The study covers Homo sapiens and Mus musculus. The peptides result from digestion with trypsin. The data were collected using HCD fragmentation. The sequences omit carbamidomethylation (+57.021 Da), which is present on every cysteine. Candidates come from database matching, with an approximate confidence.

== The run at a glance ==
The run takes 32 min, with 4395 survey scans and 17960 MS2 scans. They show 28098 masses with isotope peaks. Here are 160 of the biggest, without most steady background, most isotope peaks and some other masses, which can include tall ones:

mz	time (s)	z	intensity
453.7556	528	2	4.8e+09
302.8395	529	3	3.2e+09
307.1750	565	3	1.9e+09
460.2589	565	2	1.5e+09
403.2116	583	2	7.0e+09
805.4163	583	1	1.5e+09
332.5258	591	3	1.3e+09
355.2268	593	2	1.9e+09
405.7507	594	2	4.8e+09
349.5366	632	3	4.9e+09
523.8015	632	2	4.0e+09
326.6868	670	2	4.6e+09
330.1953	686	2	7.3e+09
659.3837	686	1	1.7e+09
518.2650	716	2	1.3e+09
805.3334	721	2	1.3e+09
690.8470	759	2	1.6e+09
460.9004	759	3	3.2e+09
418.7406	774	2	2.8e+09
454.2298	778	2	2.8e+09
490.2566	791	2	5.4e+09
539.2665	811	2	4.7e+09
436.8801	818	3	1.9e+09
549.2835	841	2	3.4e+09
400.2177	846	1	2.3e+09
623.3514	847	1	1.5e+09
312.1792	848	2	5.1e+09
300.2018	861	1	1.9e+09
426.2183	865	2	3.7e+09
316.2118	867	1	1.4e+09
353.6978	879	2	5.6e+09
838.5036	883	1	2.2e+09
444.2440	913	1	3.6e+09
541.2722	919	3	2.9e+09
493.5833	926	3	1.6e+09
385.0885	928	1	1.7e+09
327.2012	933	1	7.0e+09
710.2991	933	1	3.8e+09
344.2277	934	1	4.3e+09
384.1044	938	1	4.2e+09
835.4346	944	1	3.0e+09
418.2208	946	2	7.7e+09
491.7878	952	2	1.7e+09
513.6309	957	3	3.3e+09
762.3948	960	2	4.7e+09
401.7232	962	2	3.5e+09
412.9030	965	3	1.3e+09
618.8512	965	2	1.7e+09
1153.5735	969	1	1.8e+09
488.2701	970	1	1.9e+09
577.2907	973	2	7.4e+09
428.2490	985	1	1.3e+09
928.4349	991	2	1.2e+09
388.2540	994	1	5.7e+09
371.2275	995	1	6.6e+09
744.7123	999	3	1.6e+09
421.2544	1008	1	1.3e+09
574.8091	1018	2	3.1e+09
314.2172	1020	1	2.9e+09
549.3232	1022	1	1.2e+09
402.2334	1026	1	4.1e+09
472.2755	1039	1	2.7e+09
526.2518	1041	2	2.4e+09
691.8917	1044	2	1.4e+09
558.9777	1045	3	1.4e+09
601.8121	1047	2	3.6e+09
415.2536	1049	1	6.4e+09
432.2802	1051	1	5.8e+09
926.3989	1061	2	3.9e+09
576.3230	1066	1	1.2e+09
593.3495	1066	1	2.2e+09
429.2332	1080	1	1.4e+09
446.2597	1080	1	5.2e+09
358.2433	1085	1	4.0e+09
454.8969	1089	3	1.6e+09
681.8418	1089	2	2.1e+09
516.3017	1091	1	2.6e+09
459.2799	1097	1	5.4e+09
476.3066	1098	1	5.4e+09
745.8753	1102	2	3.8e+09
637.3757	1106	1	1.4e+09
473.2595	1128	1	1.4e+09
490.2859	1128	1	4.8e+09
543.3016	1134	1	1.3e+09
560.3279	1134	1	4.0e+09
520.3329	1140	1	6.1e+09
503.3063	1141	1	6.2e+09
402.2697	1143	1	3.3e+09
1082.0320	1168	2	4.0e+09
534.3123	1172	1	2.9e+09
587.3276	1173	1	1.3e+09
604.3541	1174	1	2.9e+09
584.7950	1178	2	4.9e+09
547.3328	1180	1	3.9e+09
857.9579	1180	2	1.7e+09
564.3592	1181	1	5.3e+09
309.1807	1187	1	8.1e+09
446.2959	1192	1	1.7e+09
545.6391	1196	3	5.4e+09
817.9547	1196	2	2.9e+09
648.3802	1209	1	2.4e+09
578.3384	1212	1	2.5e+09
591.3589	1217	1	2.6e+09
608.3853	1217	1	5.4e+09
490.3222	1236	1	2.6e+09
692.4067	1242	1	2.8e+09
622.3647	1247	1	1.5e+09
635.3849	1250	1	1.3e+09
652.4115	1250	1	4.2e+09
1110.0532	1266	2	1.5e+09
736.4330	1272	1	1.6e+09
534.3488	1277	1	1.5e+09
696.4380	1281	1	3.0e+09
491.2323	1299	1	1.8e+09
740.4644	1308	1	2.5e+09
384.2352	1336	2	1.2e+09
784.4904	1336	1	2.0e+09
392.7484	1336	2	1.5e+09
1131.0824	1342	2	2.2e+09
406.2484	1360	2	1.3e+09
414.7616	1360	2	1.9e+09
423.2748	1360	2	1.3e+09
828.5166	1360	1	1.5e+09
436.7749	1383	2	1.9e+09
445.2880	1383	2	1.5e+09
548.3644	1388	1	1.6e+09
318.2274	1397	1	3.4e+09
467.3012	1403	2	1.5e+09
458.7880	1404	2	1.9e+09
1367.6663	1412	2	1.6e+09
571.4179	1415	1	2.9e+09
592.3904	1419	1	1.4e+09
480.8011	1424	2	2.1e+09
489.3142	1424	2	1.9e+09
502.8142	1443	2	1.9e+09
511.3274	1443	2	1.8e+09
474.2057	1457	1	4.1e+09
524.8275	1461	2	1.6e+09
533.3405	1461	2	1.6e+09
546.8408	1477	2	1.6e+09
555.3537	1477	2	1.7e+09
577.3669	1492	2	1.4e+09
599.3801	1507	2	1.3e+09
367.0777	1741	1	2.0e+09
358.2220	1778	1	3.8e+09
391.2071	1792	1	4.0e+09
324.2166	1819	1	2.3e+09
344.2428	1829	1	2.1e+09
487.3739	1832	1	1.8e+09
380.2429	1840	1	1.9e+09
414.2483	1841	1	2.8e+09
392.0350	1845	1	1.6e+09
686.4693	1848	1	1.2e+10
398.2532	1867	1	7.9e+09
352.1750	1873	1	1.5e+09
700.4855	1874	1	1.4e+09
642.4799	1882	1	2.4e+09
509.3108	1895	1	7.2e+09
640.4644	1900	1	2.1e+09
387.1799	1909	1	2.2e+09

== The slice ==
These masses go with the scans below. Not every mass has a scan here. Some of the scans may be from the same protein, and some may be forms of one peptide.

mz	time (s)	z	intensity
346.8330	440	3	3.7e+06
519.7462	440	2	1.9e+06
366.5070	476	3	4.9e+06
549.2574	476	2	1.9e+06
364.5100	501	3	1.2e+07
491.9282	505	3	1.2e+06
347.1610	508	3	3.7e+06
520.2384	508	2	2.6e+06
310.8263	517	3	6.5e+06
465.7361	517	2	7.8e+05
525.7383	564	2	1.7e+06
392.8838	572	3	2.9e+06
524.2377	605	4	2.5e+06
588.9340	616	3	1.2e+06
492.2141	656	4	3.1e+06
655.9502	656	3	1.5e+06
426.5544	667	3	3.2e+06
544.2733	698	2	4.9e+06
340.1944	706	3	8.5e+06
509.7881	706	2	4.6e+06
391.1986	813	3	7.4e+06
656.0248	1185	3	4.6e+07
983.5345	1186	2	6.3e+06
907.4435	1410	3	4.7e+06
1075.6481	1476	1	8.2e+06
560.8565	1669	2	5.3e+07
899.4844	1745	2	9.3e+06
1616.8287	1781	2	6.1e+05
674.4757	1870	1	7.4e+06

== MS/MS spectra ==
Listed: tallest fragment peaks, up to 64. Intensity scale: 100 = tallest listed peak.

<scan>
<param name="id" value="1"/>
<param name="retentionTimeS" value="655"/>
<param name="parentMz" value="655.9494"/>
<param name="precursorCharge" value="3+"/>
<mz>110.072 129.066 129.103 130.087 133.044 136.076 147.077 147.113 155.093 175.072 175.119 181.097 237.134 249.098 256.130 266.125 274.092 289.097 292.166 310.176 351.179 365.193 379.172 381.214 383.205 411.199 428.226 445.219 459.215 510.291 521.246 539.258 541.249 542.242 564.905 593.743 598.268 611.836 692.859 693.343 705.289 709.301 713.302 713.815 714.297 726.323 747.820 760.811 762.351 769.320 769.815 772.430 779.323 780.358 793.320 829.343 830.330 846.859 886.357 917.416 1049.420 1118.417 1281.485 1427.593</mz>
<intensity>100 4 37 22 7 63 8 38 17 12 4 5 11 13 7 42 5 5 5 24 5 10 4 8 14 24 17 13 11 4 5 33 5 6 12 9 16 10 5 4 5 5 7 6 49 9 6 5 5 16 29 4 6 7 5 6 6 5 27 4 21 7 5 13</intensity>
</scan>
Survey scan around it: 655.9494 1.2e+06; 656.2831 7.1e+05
Candidate: SSVHQPGSHYCQGCAYK
Reliability: 99%
Protein: Cysteine-rich PDZ-binding protein (CRIPT, Q9P021)
Peak identities:
110.072	imm(H)
129.103	y1-H2O
130.087	y1-NH3
133.044	imm(C(cam))
136.076	imm(Y)
147.077	a2
147.113	y1
175.072	b2
237.134	internal VH
256.130	b3-H2O
266.125	internal HQ
289.097	internal CQ
292.166	y2-H2O
310.176	y2
365.193	internal VHQ
379.172	internal PGSH
381.214	y3
383.205	a4
411.199	b4
459.215	b9++
521.246	b5-H2O
539.258	b5
541.249	y4
564.905	y14+++
593.743	y9++
598.268	y5
705.289	y12-H2O++
709.301	y6-NH3
713.302	b13++
714.297	y12++
726.323	y6
762.351	b8-H2O
769.320	y13-H2O++
769.815	y13-NH3++
780.358	b8
793.320	b14++
846.859	y14++
886.357	y7
917.416	b9
1049.420	y8
1427.593	y12

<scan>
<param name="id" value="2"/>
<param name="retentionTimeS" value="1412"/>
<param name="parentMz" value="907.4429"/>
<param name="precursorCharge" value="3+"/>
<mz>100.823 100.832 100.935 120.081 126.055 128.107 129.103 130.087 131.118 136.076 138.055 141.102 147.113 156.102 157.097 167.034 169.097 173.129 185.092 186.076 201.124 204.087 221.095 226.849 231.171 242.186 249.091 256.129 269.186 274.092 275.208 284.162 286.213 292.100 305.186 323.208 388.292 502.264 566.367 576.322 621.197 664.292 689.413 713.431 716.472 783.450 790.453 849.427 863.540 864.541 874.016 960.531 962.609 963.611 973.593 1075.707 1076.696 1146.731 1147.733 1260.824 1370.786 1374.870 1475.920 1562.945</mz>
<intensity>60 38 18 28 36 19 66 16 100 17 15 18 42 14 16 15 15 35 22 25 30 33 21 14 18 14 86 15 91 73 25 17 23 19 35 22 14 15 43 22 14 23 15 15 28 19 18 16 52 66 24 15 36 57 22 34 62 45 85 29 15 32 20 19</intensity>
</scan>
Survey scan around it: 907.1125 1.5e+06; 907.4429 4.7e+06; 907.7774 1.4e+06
Candidate: unknown

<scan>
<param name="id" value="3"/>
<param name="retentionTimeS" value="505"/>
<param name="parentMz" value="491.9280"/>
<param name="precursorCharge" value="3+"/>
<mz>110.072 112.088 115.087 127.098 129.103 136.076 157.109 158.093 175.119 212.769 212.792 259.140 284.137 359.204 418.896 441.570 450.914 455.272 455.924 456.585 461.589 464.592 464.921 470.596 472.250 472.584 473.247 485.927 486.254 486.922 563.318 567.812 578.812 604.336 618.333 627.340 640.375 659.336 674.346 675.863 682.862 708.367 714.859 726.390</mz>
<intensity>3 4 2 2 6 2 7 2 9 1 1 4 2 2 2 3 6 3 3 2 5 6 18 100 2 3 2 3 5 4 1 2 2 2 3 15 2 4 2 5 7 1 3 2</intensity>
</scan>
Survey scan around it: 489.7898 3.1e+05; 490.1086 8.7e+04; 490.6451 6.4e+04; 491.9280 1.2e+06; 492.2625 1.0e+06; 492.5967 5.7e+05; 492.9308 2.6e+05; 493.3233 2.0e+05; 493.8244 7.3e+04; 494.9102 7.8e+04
Candidate: RPAQSVNR(me2)GGM(ox)TR
Reliability: 20%
Alternative assignments: RP(ox)AQSVNR(me2)GGMTR 15%
The fragments leave the site open.
Protein: THO complex subunit 4 (ALYREF, Q86V81), if the peptide is right
Peak identities under the best match:
112.088	imm(R-NH3)
157.109	y1-H2O
158.093	y1-NH3
175.119	y1
259.140	y2-NH3
359.204	y3-CH4SO
470.596	prec-CH4SO+++
473.247	y5-CH4SO
485.927	prec-H2O+++
486.254	prec-NH3+++
627.340	y12-CH4SO++
659.336	y12++

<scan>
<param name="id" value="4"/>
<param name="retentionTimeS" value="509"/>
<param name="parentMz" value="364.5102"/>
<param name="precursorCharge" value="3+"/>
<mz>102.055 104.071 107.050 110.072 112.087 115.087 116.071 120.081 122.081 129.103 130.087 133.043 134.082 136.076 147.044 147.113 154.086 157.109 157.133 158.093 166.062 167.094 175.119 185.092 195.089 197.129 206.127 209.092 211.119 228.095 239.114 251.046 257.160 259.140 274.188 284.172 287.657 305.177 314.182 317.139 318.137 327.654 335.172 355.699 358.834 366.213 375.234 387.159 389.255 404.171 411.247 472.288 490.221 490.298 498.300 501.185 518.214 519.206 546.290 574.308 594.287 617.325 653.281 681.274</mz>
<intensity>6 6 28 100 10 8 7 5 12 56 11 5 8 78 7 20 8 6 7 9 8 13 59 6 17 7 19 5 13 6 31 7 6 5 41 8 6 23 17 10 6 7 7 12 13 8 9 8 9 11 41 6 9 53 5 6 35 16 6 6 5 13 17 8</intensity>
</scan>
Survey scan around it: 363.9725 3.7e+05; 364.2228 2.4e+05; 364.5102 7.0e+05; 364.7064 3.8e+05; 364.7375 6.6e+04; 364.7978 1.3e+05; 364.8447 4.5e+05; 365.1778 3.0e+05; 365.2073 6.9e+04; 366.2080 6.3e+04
Candidate: RCSNYHVR
Reliability: 99%
Protein: Cartilage intermediate layer protein 2 (CILP2, Q8IUL8)
Peak identities:
110.072	imm(H)
112.087	imm(R-NH3)
133.043	imm(C(cam))
136.076	imm(Y)
157.109	y1-H2O
158.093	y1-NH3
175.119	y1
206.127	y3++
257.160	y2-NH3
274.188	y2
287.657	y4++
317.139	b2
358.834	prec-NH3+++
404.171	b3
411.247	y3
490.221	a4
501.185	b4-NH3
518.214	b4
574.308	y4
653.281	a5
681.274	b5

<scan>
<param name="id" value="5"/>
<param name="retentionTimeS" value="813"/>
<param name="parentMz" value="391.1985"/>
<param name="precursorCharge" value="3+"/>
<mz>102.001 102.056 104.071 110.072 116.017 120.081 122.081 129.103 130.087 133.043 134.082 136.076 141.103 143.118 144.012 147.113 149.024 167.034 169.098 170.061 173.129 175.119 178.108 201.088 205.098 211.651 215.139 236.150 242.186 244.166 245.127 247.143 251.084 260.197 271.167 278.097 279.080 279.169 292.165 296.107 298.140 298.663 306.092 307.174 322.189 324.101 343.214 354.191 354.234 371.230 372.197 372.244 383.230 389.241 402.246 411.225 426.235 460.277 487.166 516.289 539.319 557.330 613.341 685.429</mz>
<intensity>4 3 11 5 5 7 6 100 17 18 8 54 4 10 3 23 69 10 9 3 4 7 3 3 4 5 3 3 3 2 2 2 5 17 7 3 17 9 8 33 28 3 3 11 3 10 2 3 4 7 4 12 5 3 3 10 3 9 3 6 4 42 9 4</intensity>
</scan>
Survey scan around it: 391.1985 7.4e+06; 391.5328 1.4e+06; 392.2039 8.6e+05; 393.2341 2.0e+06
Candidate: CYYKPAEIK
Reliability: 99%
Protein: Phosphorylase b kinase regulatory subunit beta (PHKB, Q93100)
Peak identities:
102.056	imm(E)
129.103	y1-H2O
130.087	y1-NH3
133.043	a1
136.076	imm(Y)
147.113	y1
242.186	y2-H2O
260.197	y2
279.169	y5++
296.107	a2
298.140	internal PAE
306.092	b2-H2O
324.101	b2
343.214	y6++
371.230	y3-H2O
389.241	y3
411.225	internal PAEI
426.235	internal KPAE
460.277	y4
487.166	b3
539.319	y5-H2O
557.330	y5
685.429	y6

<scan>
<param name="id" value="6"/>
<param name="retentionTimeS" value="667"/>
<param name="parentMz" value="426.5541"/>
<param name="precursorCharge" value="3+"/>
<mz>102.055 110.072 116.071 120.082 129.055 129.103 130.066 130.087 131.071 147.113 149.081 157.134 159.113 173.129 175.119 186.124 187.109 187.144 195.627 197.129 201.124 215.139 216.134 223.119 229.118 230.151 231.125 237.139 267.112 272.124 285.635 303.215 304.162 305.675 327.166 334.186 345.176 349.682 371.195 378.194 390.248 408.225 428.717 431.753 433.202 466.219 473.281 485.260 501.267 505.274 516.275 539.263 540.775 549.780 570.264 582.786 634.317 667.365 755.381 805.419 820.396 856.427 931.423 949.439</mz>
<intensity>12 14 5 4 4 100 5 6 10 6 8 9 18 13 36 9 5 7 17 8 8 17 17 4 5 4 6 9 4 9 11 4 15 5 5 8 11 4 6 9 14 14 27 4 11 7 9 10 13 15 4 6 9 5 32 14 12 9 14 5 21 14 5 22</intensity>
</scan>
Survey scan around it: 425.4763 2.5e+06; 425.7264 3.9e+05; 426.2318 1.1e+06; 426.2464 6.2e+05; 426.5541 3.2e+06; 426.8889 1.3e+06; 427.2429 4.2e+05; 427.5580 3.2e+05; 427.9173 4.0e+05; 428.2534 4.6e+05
Candidate: LSKEWEDSKR
Reliability: 99%
Protein: Chromogranin-A (CHGA, P10645)
Peak identities:
102.055	imm(E)
173.129	a2
175.119	y1
195.627	y3++
201.124	b2
303.215	y2
378.194	b6-H2O++
390.248	y3
466.219	y7-H2O++
505.274	y4
582.786	y9++
634.317	y5
755.381	b6-H2O
820.396	y6
931.423	y7-H2O
949.439	y7
Likely co-fragmented peptide: TKDGVVEITGKHEER, 4+, precursor 425.23. Ions: b2 230.151, y2 304.162, b3 345.176, y3 433.202, b5 501.267, y4 570.264, y7 856.427

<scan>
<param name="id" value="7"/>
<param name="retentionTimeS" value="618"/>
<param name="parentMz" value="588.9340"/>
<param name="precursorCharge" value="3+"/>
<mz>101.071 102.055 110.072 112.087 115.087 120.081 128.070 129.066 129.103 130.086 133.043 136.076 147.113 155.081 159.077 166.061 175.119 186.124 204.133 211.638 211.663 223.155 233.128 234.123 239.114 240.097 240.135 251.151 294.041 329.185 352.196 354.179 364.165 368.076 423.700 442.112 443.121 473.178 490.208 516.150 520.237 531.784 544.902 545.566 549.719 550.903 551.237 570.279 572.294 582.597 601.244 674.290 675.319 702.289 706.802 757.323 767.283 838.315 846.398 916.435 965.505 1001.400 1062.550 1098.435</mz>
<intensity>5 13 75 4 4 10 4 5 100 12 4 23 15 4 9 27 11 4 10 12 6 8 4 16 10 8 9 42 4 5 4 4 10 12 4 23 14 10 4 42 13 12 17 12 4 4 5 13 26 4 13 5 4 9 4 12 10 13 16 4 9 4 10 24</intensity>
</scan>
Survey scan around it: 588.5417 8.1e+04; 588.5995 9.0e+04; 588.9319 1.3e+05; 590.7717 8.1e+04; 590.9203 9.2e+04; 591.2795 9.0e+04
Candidate: IHTGEKPYACNECGK as its M+1 isotope
Reliability: 99%
Protein: Zinc finger protein 3 (ZNF3, P17036)
Peak identities:
102.055	imm(E)
110.072	imm(H)
129.103	y1-H2O
130.086	y1-NH3
133.043	imm(C(cam))
136.076	imm(Y)
147.113	y1
186.124	y2-H2O
204.133	y2
223.155	a2
251.151	b2
352.196	b3
364.165	y3
549.719	y9++
550.903	y14+++
551.237	y14+++ 13C
582.597	prec-H2O+++
706.802	y12++
757.323	y13++
767.283	y6
838.315	y7
1098.435	y9

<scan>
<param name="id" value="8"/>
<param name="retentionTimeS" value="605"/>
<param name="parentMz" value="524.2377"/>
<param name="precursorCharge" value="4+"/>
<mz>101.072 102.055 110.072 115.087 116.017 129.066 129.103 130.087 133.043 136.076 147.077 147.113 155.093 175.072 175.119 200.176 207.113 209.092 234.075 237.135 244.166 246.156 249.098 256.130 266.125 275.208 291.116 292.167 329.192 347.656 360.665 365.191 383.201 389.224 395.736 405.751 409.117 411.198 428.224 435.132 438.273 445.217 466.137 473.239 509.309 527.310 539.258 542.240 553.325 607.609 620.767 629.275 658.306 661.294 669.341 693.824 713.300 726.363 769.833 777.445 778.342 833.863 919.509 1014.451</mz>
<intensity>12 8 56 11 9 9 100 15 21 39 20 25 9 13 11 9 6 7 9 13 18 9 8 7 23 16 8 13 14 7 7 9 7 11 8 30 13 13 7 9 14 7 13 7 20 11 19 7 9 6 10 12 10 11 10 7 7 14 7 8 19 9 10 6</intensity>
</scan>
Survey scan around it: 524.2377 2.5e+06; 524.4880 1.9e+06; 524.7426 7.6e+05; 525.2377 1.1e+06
Relative to scan 1, this peptide measures about 128.10 Da heavier. The peaks in common include scan 1's b2, b4, b5, b13++ and y1. Shifted by that mass: scan 1's y2 to 438.273 (y3 here), y3 to 509.309 (y4 here), y4 to 669.341 (y5 here), y5 to 726.363 (y6 here), y7 to 1014.451 (y8 here).
Candidate: SSVHQPGSHYCQGCAYKK
Reliability: 99%
Protein: Cysteine-rich PDZ-binding protein (CRIPT, Q9P021)
Peak identities:
101.072	imm(Q)
110.072	imm(H)
129.103	y1-H2O
130.087	y1-NH3
133.043	imm(C(cam))
136.076	imm(Y)
147.077	a2
147.113	y1
175.072	b2
256.130	b3-H2O
275.208	y2
365.191	internal VHQ
411.198	b4
438.273	y3
509.309	y4
539.258	b5
542.240	internal PGSHY
607.609	y15+++
620.767	b11++
669.341	y5
713.300	b13++
726.363	y6
769.833	y13-NH3++
778.342	y13++
833.863	y14-NH3++
1014.451	y8

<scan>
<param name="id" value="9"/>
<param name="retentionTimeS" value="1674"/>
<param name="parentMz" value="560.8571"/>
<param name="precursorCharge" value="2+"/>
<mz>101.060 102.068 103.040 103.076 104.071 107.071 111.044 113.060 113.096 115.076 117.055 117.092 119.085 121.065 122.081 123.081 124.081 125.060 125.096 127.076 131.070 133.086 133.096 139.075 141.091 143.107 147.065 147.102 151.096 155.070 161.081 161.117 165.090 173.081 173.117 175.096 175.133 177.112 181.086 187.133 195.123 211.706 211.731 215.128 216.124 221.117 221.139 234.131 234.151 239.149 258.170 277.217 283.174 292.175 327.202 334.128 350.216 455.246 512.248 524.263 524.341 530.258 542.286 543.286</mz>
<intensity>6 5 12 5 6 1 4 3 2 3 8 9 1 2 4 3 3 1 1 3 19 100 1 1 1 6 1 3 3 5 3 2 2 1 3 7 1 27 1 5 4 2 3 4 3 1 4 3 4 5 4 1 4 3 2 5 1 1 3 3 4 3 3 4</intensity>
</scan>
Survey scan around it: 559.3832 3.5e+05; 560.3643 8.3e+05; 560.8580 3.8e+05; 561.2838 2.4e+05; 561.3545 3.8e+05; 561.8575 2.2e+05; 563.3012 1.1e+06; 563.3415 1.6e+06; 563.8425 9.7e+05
Candidate: no confident match

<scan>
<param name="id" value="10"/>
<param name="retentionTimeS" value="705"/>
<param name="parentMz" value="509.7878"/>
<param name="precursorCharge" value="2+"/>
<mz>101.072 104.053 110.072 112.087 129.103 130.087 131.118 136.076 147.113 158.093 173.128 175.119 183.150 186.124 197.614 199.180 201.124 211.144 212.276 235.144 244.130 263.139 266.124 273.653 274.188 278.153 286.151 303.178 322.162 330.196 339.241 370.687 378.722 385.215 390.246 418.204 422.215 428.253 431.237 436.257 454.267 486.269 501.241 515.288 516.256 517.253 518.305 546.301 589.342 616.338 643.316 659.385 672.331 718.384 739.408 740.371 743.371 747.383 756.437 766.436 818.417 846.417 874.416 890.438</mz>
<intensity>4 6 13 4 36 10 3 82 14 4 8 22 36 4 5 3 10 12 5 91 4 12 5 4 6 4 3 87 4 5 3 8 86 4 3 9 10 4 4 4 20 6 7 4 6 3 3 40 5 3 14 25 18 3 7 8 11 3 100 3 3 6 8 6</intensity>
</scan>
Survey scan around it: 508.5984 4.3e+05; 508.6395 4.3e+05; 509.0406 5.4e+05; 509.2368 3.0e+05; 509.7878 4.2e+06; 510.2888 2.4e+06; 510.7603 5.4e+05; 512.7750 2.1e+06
Candidate: YVPLKDQR
Reliability: 99%
Protein: Phosphorylase b kinase regulatory subunit beta (PHKB, Q93100)
Peak identities:
101.072	imm(Q)
112.087	imm(R-NH3)
136.076	imm(Y)
158.093	y1-NH3
175.119	y1
183.150	internal PL-CO
211.144	internal PL
235.144	a2
244.130	internal KD
263.139	b2
273.653	y4++
286.151	y2-NH3
303.178	y2
330.196	y5++
339.241	internal PLK
378.722	y6++
418.204	y3
428.253	y7++
454.267	internal PLKD
546.301	y4
659.385	y5
739.408	y6-NH3
756.437	y6

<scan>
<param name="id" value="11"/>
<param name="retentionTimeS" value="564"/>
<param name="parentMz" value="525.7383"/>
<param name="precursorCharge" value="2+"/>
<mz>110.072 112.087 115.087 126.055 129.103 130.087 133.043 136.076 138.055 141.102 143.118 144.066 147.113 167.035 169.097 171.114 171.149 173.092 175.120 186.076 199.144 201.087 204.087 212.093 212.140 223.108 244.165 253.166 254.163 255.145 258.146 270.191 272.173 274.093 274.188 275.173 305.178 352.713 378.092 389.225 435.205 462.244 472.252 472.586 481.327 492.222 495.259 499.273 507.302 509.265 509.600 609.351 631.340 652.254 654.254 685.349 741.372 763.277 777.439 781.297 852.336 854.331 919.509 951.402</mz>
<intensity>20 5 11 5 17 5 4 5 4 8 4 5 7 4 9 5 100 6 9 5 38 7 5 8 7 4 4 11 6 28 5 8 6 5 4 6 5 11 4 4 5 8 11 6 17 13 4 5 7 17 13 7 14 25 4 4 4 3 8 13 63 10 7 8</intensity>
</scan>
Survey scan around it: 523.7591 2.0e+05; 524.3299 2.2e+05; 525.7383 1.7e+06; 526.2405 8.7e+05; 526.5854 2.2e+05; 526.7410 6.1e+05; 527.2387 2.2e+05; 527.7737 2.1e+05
Candidate: VVAECGCQK
Reliability: 99%
Protein: Cartilage intermediate layer protein 2 (CILP2, Q8IUL8)
Peak identities:
129.103	y1-H2O
130.087	y1-NH3
133.043	imm(C(cam))
143.118	internal VA-CO
147.113	y1
171.114	internal VA
171.149	a2
173.092	internal AE-CO
199.144	b2
201.087	internal AE
258.146	y2-NH3
275.173	y2
378.092	internal CGC
435.205	y3
492.222	y4
652.254	y5
781.297	y6
852.336	y7
951.402	y8

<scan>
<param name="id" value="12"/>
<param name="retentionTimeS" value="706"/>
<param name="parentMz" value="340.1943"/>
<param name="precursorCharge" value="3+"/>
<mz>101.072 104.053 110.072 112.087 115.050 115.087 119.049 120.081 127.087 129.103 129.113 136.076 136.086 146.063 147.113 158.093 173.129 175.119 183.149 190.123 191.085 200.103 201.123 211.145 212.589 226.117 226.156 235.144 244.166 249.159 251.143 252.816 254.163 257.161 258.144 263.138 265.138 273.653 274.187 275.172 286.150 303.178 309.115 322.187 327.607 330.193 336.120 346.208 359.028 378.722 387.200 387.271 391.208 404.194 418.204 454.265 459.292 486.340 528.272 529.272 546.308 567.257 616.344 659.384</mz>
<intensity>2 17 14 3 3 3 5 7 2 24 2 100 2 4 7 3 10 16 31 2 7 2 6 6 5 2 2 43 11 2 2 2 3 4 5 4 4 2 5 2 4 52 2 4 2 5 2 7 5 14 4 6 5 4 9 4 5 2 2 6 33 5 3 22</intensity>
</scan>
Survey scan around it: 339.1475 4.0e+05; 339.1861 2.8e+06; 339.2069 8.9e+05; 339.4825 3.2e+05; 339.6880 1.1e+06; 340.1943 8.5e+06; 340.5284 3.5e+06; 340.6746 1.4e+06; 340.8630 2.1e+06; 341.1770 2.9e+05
The same neutral mass as scan 10, at another charge and at about the same time. Shared peaks include that scan's b2, y1, y2, y3, y4++, y5, y5++ and y6++.
Candidate: YVPLKDQR
Reliability: 99%
Protein: Phosphorylase b kinase regulatory subunit beta (PHKB, Q93100)
Peak identities:
101.072	imm(Q)
112.087	imm(R-NH3)
129.113	imm(R)
136.076	imm(Y)
158.093	y1-NH3
175.119	y1
183.149	internal PL-CO
211.145	internal PL
235.144	a2
252.816	y6+++
263.138	b2
265.138	y4-NH3++
273.653	y4++
286.150	y2-NH3
303.178	y2
330.193	y5++
378.722	y6++
418.204	y3
454.265	internal PLKD
529.272	y4-NH3
659.384	y5

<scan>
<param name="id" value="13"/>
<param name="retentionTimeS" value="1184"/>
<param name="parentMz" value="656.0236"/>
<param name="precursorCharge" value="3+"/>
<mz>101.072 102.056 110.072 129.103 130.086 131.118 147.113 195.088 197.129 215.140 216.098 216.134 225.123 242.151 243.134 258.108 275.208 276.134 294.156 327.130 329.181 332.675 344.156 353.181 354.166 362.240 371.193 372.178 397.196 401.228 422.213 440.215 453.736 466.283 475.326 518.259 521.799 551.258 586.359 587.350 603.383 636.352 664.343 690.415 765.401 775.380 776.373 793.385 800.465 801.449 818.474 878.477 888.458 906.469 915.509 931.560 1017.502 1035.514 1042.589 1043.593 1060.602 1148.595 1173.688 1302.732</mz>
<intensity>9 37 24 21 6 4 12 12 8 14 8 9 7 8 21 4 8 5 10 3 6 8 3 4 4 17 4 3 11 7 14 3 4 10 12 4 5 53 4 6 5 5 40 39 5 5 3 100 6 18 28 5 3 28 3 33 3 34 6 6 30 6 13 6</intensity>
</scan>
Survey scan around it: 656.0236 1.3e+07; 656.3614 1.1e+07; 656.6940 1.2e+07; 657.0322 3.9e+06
Candidate: HGVQELEIELQSQLSKK
Reliability: 99%
Protein: Keratin, type I cytoskeletal 9 (KRT9, P35527) (or a close relative), a common contaminant
Peak identities:
101.072	imm(Q)
102.056	imm(E)
110.072	imm(H)
129.103	y1-H2O
130.086	y1-NH3
147.113	y1
195.088	b2
215.140	internal EL-CO
216.098	internal QS
216.134	internal SK
225.123	internal EL-H2O
242.151	internal LQ
243.134	internal EL
258.108	internal QE
275.208	y2
276.134	b5++
294.156	b3
329.181	internal LQS
332.675	b6++
344.156	internal QSQ
353.181	internal QEL-H2O
354.166	internal ELE-H2O
362.240	y3
371.193	internal QEL
372.178	internal ELE
397.196	b7++
401.228	y7-NH3++
422.213	b4
453.736	b8++
466.283	y8++
475.326	y4
518.259	b9++
521.799	y9-H2O++
551.258	b5
586.359	y5-NH3
587.350	y10++
603.383	y5
664.343	b6
690.415	y6
775.380	b7-H2O
793.385	b7
800.465	y7-H2O
801.449	y7-NH3
818.474	y7
878.477	a8
888.458	b8-H2O
906.469	b8
931.560	y8
1017.502	b9-H2O
1035.514	b9
1042.589	y9-H2O
1043.593	y9-H2O 13C
1060.602	y9
1148.595	b10
1173.688	y10
1302.732	y11

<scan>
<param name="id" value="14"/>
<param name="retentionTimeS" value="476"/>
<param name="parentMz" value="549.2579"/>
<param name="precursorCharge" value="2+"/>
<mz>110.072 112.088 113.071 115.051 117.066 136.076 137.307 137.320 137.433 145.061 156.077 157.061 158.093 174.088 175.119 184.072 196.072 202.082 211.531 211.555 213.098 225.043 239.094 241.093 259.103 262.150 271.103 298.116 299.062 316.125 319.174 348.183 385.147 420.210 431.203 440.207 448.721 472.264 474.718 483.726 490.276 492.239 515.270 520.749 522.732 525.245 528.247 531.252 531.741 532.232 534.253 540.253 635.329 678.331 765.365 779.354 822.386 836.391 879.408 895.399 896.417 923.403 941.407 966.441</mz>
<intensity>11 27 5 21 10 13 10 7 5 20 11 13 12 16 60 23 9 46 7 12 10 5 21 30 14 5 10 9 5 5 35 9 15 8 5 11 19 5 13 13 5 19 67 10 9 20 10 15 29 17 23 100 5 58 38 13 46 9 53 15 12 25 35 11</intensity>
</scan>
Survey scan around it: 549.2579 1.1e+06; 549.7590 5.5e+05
Candidate: GGSGGSYGRGSR
Reliability: 99%
Protein: Keratin, type I cytoskeletal 9 (KRT9, P35527) (or a close relative), a common contaminant
Peak identities:
112.088	imm(R-NH3)
115.051	b2
117.066	internal GS-CO
136.076	imm(Y)
145.061	internal GS
158.093	y1-NH3
174.088	a3
175.119	y1
184.072	b3-H2O
202.082	b3
241.093	b4-H2O
259.103	b4
262.150	y2
298.116	b5-H2O
316.125	b5
319.174	y3
348.183	y6++
385.147	b6-H2O
420.210	y8++
440.207	y9-NH3++
448.721	y9++
483.726	y10-NH3++
492.239	y10++
515.270	y5-NH3
520.749	y11++
540.253	prec-H2O++
678.331	y6-NH3
765.365	y7-NH3
779.354	b9
822.386	y8-NH3
879.408	y9-NH3
895.399	a11
923.403	b11
966.441	y10-NH3

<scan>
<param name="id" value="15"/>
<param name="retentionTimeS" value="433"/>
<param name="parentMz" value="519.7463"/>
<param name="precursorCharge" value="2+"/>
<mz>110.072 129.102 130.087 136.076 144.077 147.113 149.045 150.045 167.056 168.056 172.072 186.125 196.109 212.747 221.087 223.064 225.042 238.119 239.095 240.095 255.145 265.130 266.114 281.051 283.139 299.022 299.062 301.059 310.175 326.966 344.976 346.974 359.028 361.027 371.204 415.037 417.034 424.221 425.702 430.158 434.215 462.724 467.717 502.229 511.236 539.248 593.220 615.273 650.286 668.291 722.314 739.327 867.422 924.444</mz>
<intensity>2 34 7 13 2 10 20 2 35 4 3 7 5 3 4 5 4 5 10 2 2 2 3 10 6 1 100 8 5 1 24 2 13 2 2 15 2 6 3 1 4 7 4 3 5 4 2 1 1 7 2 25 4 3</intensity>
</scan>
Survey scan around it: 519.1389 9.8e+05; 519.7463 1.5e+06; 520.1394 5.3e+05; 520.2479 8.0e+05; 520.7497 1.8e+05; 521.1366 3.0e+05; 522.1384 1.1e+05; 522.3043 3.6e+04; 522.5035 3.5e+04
Candidate: NGKAEDNYK
Reliability: 99%
Peak identities:
129.102	y1-H2O
130.087	y1-NH3
136.076	imm(Y)
144.077	a2
147.113	y1
172.072	b2
283.139	b3-NH3
310.175	y2
371.204	b4
424.221	y3
425.702	y7-NH3++
430.158	internal AEDN
434.215	y7++
462.724	y8++
511.236	prec-NH3++
539.248	y4
615.273	b6
650.286	y5-H2O
668.291	y5
739.327	y6
867.422	y7
924.444	y8

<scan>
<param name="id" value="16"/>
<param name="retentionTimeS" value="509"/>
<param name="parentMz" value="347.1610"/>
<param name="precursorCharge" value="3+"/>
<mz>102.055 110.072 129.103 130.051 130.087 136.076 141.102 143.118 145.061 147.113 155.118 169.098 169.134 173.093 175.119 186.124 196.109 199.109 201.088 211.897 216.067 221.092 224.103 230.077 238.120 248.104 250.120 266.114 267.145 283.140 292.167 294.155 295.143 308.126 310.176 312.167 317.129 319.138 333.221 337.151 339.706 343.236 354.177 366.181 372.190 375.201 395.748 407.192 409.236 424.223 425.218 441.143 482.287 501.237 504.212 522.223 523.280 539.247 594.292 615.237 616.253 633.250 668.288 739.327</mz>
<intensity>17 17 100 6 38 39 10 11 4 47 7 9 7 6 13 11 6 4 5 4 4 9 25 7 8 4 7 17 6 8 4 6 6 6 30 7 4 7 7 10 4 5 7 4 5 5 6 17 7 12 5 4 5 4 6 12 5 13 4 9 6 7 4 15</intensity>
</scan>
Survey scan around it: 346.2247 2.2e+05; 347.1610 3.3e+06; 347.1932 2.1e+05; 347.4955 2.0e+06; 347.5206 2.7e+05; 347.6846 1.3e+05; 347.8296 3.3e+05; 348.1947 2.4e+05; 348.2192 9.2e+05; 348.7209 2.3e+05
Relative to scan 15, the neutral mass is about 0.98 Da heavier. The peaks in common include that scan's y1, y2, y3, y4, y5 and y6. Moved by the same mass: that scan's b4 to 372.190, b6 to 616.253.
Candidate: N(deam)GKAEDNYK
Reliability: 98%
Peak identities:
102.055	imm(E)
129.103	y1-H2O
130.087	y1-NH3
136.076	imm(Y)
145.061	a2
147.113	y1
283.140	b3-H2O
292.167	y2-H2O
310.176	y2
354.177	b4-H2O
372.190	b4
407.192	y3-NH3
424.223	y3
501.237	b5
522.223	y4-NH3
539.247	y4
616.253	b6
668.288	y5
739.327	y6

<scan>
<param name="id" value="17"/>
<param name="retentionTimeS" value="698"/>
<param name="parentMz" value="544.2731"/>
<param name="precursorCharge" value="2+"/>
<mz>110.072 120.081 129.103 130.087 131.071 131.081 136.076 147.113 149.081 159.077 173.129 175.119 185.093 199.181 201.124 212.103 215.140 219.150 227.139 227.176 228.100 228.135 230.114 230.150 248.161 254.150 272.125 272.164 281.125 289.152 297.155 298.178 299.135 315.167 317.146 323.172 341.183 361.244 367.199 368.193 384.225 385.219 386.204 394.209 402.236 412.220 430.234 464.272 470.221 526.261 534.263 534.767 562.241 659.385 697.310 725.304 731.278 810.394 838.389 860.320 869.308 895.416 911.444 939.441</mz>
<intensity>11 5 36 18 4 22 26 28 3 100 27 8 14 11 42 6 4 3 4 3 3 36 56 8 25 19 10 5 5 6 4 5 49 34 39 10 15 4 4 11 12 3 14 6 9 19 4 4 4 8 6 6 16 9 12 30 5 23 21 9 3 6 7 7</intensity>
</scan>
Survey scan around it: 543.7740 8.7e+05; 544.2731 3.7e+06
Candidate: RGTCSYLTK as its M+2 isotope
Reliability: 90%
Protein: Phosphorylase b kinase regulatory subunit beta (PHKB, Q93100)
Peak identities:
129.103	y1-H2O
130.087	y1-NH3
136.076	imm(Y)
147.113	y1
230.150	y2-H2O
248.161	y2
361.244	y3
470.221	b8++
534.767	prec-NH3++
562.241	b5
697.310	a6
725.304	b6
810.394	a7
838.389	b7
911.444	a8
939.441	b8

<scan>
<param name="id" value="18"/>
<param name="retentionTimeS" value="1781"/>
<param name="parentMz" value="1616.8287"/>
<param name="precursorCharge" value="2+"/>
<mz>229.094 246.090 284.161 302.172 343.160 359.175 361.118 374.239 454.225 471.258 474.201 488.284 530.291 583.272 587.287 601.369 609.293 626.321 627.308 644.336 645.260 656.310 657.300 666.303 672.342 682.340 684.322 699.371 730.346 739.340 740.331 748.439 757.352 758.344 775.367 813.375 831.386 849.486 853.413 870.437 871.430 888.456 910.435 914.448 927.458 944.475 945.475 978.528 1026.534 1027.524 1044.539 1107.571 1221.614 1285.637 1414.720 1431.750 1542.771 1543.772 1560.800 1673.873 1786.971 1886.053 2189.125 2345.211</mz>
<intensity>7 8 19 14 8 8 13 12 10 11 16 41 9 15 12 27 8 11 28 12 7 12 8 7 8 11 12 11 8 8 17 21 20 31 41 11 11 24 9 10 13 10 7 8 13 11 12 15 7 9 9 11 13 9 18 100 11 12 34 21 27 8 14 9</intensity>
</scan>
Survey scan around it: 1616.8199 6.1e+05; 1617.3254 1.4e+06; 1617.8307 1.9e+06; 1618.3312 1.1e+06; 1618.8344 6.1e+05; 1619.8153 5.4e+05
Candidate: TSLLDNMIGVGDMVLLEPLNEETFINNLK
Reliability: 99%
Protein: Unconventional myosin-Ib (MYO1B, O43795)
Peak identities:
229.094	internal NN
246.090	internal NM
284.161	b3-H2O
302.172	b3
343.160	internal LDN
359.175	internal NMI
361.118	internal DNM
374.239	y3
471.258	y4-NH3
474.201	internal LDNM
488.284	y4
530.291	b5
583.272	internal PLNEE
601.369	y5
626.321	b6-H2O
627.308	b6-NH3
644.336	b6
684.322	internal PLNEET
748.439	y6
757.352	b7-H2O
758.344	b7-NH3
775.367	b7
849.486	y7
870.437	b8-H2O
871.430	b8-NH3
888.456	b8
927.458	b9-H2O
945.475	b9
978.528	y8
1026.534	b10-H2O
1027.524	b10-NH3
1044.539	b10
1107.571	y9
1221.614	y10
1414.720	y12-NH3
1431.750	y12
1542.771	b15-NH3
1543.772	y13-NH3
1560.800	y13
1673.873	y14
1786.971	y15
1886.053	y16
2189.125	y19
2345.211	y21

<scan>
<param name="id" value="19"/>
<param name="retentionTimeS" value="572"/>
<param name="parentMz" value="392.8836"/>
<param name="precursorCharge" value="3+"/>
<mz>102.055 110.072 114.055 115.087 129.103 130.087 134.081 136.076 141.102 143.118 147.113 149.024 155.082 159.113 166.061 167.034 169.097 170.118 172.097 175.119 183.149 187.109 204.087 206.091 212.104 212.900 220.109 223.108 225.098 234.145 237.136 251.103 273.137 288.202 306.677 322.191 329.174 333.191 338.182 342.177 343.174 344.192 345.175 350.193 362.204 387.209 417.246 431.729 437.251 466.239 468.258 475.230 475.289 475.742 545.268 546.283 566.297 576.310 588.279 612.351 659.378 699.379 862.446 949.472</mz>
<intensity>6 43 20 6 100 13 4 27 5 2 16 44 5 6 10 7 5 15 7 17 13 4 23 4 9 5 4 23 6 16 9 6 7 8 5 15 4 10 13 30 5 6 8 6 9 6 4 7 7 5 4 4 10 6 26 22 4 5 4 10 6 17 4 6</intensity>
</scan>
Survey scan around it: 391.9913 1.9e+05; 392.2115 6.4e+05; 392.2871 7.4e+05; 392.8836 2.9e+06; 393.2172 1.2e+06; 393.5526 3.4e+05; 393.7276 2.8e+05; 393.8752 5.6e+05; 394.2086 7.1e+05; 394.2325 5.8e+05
Candidate: KVSYSHIQSK
Reliability: 99%
Protein: Microtubule-associated protein 4 (MAP4, P27816)
Peak identities:
110.072	imm(H)
129.103	y1-H2O
130.087	y1-NH3
136.076	imm(Y)
147.113	y1
234.145	y2
306.677	y5++
338.182	internal SHI
343.174	b6-NH3++
344.192	y3-H2O
345.175	y3-NH3
350.193	y6++
362.204	y3
387.209	prec-NH3+++
431.729	y7++
466.239	y8-H2O++
475.289	y4
612.351	y5
699.379	y6
862.446	y7
949.472	y8

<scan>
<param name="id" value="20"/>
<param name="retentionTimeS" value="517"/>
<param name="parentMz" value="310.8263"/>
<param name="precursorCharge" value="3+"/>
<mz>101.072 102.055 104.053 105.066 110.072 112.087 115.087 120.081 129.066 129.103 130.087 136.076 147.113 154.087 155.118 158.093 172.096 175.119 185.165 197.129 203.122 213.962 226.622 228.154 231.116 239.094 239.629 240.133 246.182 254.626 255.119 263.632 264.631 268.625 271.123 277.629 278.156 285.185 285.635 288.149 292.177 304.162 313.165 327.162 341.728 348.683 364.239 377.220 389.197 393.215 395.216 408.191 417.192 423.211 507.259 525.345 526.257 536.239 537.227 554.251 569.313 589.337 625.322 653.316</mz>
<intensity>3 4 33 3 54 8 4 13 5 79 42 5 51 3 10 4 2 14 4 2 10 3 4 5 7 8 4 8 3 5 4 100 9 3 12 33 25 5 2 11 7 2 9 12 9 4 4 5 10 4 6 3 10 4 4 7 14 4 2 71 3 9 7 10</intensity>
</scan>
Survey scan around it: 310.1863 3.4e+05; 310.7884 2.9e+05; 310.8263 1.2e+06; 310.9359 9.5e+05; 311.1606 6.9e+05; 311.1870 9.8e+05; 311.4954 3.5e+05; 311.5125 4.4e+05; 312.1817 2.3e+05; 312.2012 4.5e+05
Candidate: MREHVMK
Reliability: 99%
Protein: Nucleobindin-1 (NUCB1, Q02818)
Peak identities:
102.055	imm(E)
104.053	imm(M)
110.072	imm(H)
112.087	imm(R-NH3)
129.103	y1-H2O
130.087	y1-NH3
147.113	y1
203.122	internal VM-CO
231.116	internal VM
268.625	b4-H2O++
271.123	b2-NH3
277.629	b4++
278.156	y2
288.149	b2
327.162	b5++
377.220	y3
389.197	a3
417.192	b3
423.211	internal REH
526.257	a4
536.239	b4-H2O
537.227	b4-NH3
554.251	b4
625.322	a5
653.316	b5

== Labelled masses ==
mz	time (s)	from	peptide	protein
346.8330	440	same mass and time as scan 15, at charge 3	NGKAEDNYK	-
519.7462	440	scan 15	NGKAEDNYK	-
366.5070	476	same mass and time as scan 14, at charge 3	GGSGGSYGRGSR	KRT9 (or a close relative), a contaminant
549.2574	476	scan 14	GGSGGSYGRGSR	KRT9 (or a close relative), a contaminant
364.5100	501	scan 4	RCSNYHVR	CILP2
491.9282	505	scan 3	RPAQSVNR(me2)GGM(ox)TR (only a guess)	ALYREF, if the peptide is right
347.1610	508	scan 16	N(deam)GKAEDNYK	-
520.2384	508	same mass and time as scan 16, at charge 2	N(deam)GKAEDNYK	-
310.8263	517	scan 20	MREHVMK	NUCB1
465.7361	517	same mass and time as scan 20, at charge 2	MREHVMK	NUCB1
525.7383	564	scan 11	VVAECGCQK	CILP2
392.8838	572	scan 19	KVSYSHIQSK	MAP4
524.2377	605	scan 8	SSVHQPGSHYCQGCAYKK	CRIPT
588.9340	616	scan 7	IHTGEKPYACNECGK as its M+1 isotope	ZNF3
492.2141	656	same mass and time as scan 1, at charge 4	SSVHQPGSHYCQGCAYK	CRIPT
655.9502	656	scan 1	SSVHQPGSHYCQGCAYK	CRIPT
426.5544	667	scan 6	LSKEWEDSKR	CHGA
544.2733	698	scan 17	RGTCSYLTK as its M+2 isotope	PHKB
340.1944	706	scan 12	YVPLKDQR	PHKB
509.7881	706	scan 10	YVPLKDQR	PHKB
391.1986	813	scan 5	CYYKPAEIK	PHKB
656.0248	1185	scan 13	HGVQELEIELQSQLSKK	KRT9 (or a close relative), a contaminant
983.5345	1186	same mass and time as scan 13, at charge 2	HGVQELEIELQSQLSKK	KRT9 (or a close relative), a contaminant
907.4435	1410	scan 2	unknown	-
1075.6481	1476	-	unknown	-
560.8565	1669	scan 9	unknown	-
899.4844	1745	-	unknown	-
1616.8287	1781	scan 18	TSLLDNMIGVGDMVLLEPLNEETFINNLK	MYO1B
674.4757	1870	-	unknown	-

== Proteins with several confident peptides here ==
- Scans 1 and 8: 2 peptides of Cysteine-rich PDZ-binding protein (CRIPT, Q9P021). These scans cover residues 63-80 of its 101 residues.
- Scans 4 and 11: 2 peptides of Cartilage intermediate layer protein 2 (CILP2, Q8IUL8). These scans cover residues 133-140 and 459-467 of its 1156 residues.
- Scans 5, 10, 12 and 17: 3 peptides of Phosphorylase b kinase regulatory subunit beta (PHKB, Q93100). These scans cover residues 348-356, 470-477 and 1063-1071 of its 1093 residues.
- Scans 13 and 14: 2 peptides of Keratin, type I cytoskeletal 9 (KRT9, P35527), a common contaminant. These scans cover residues 375-391 and 479-490 of its 623 residues.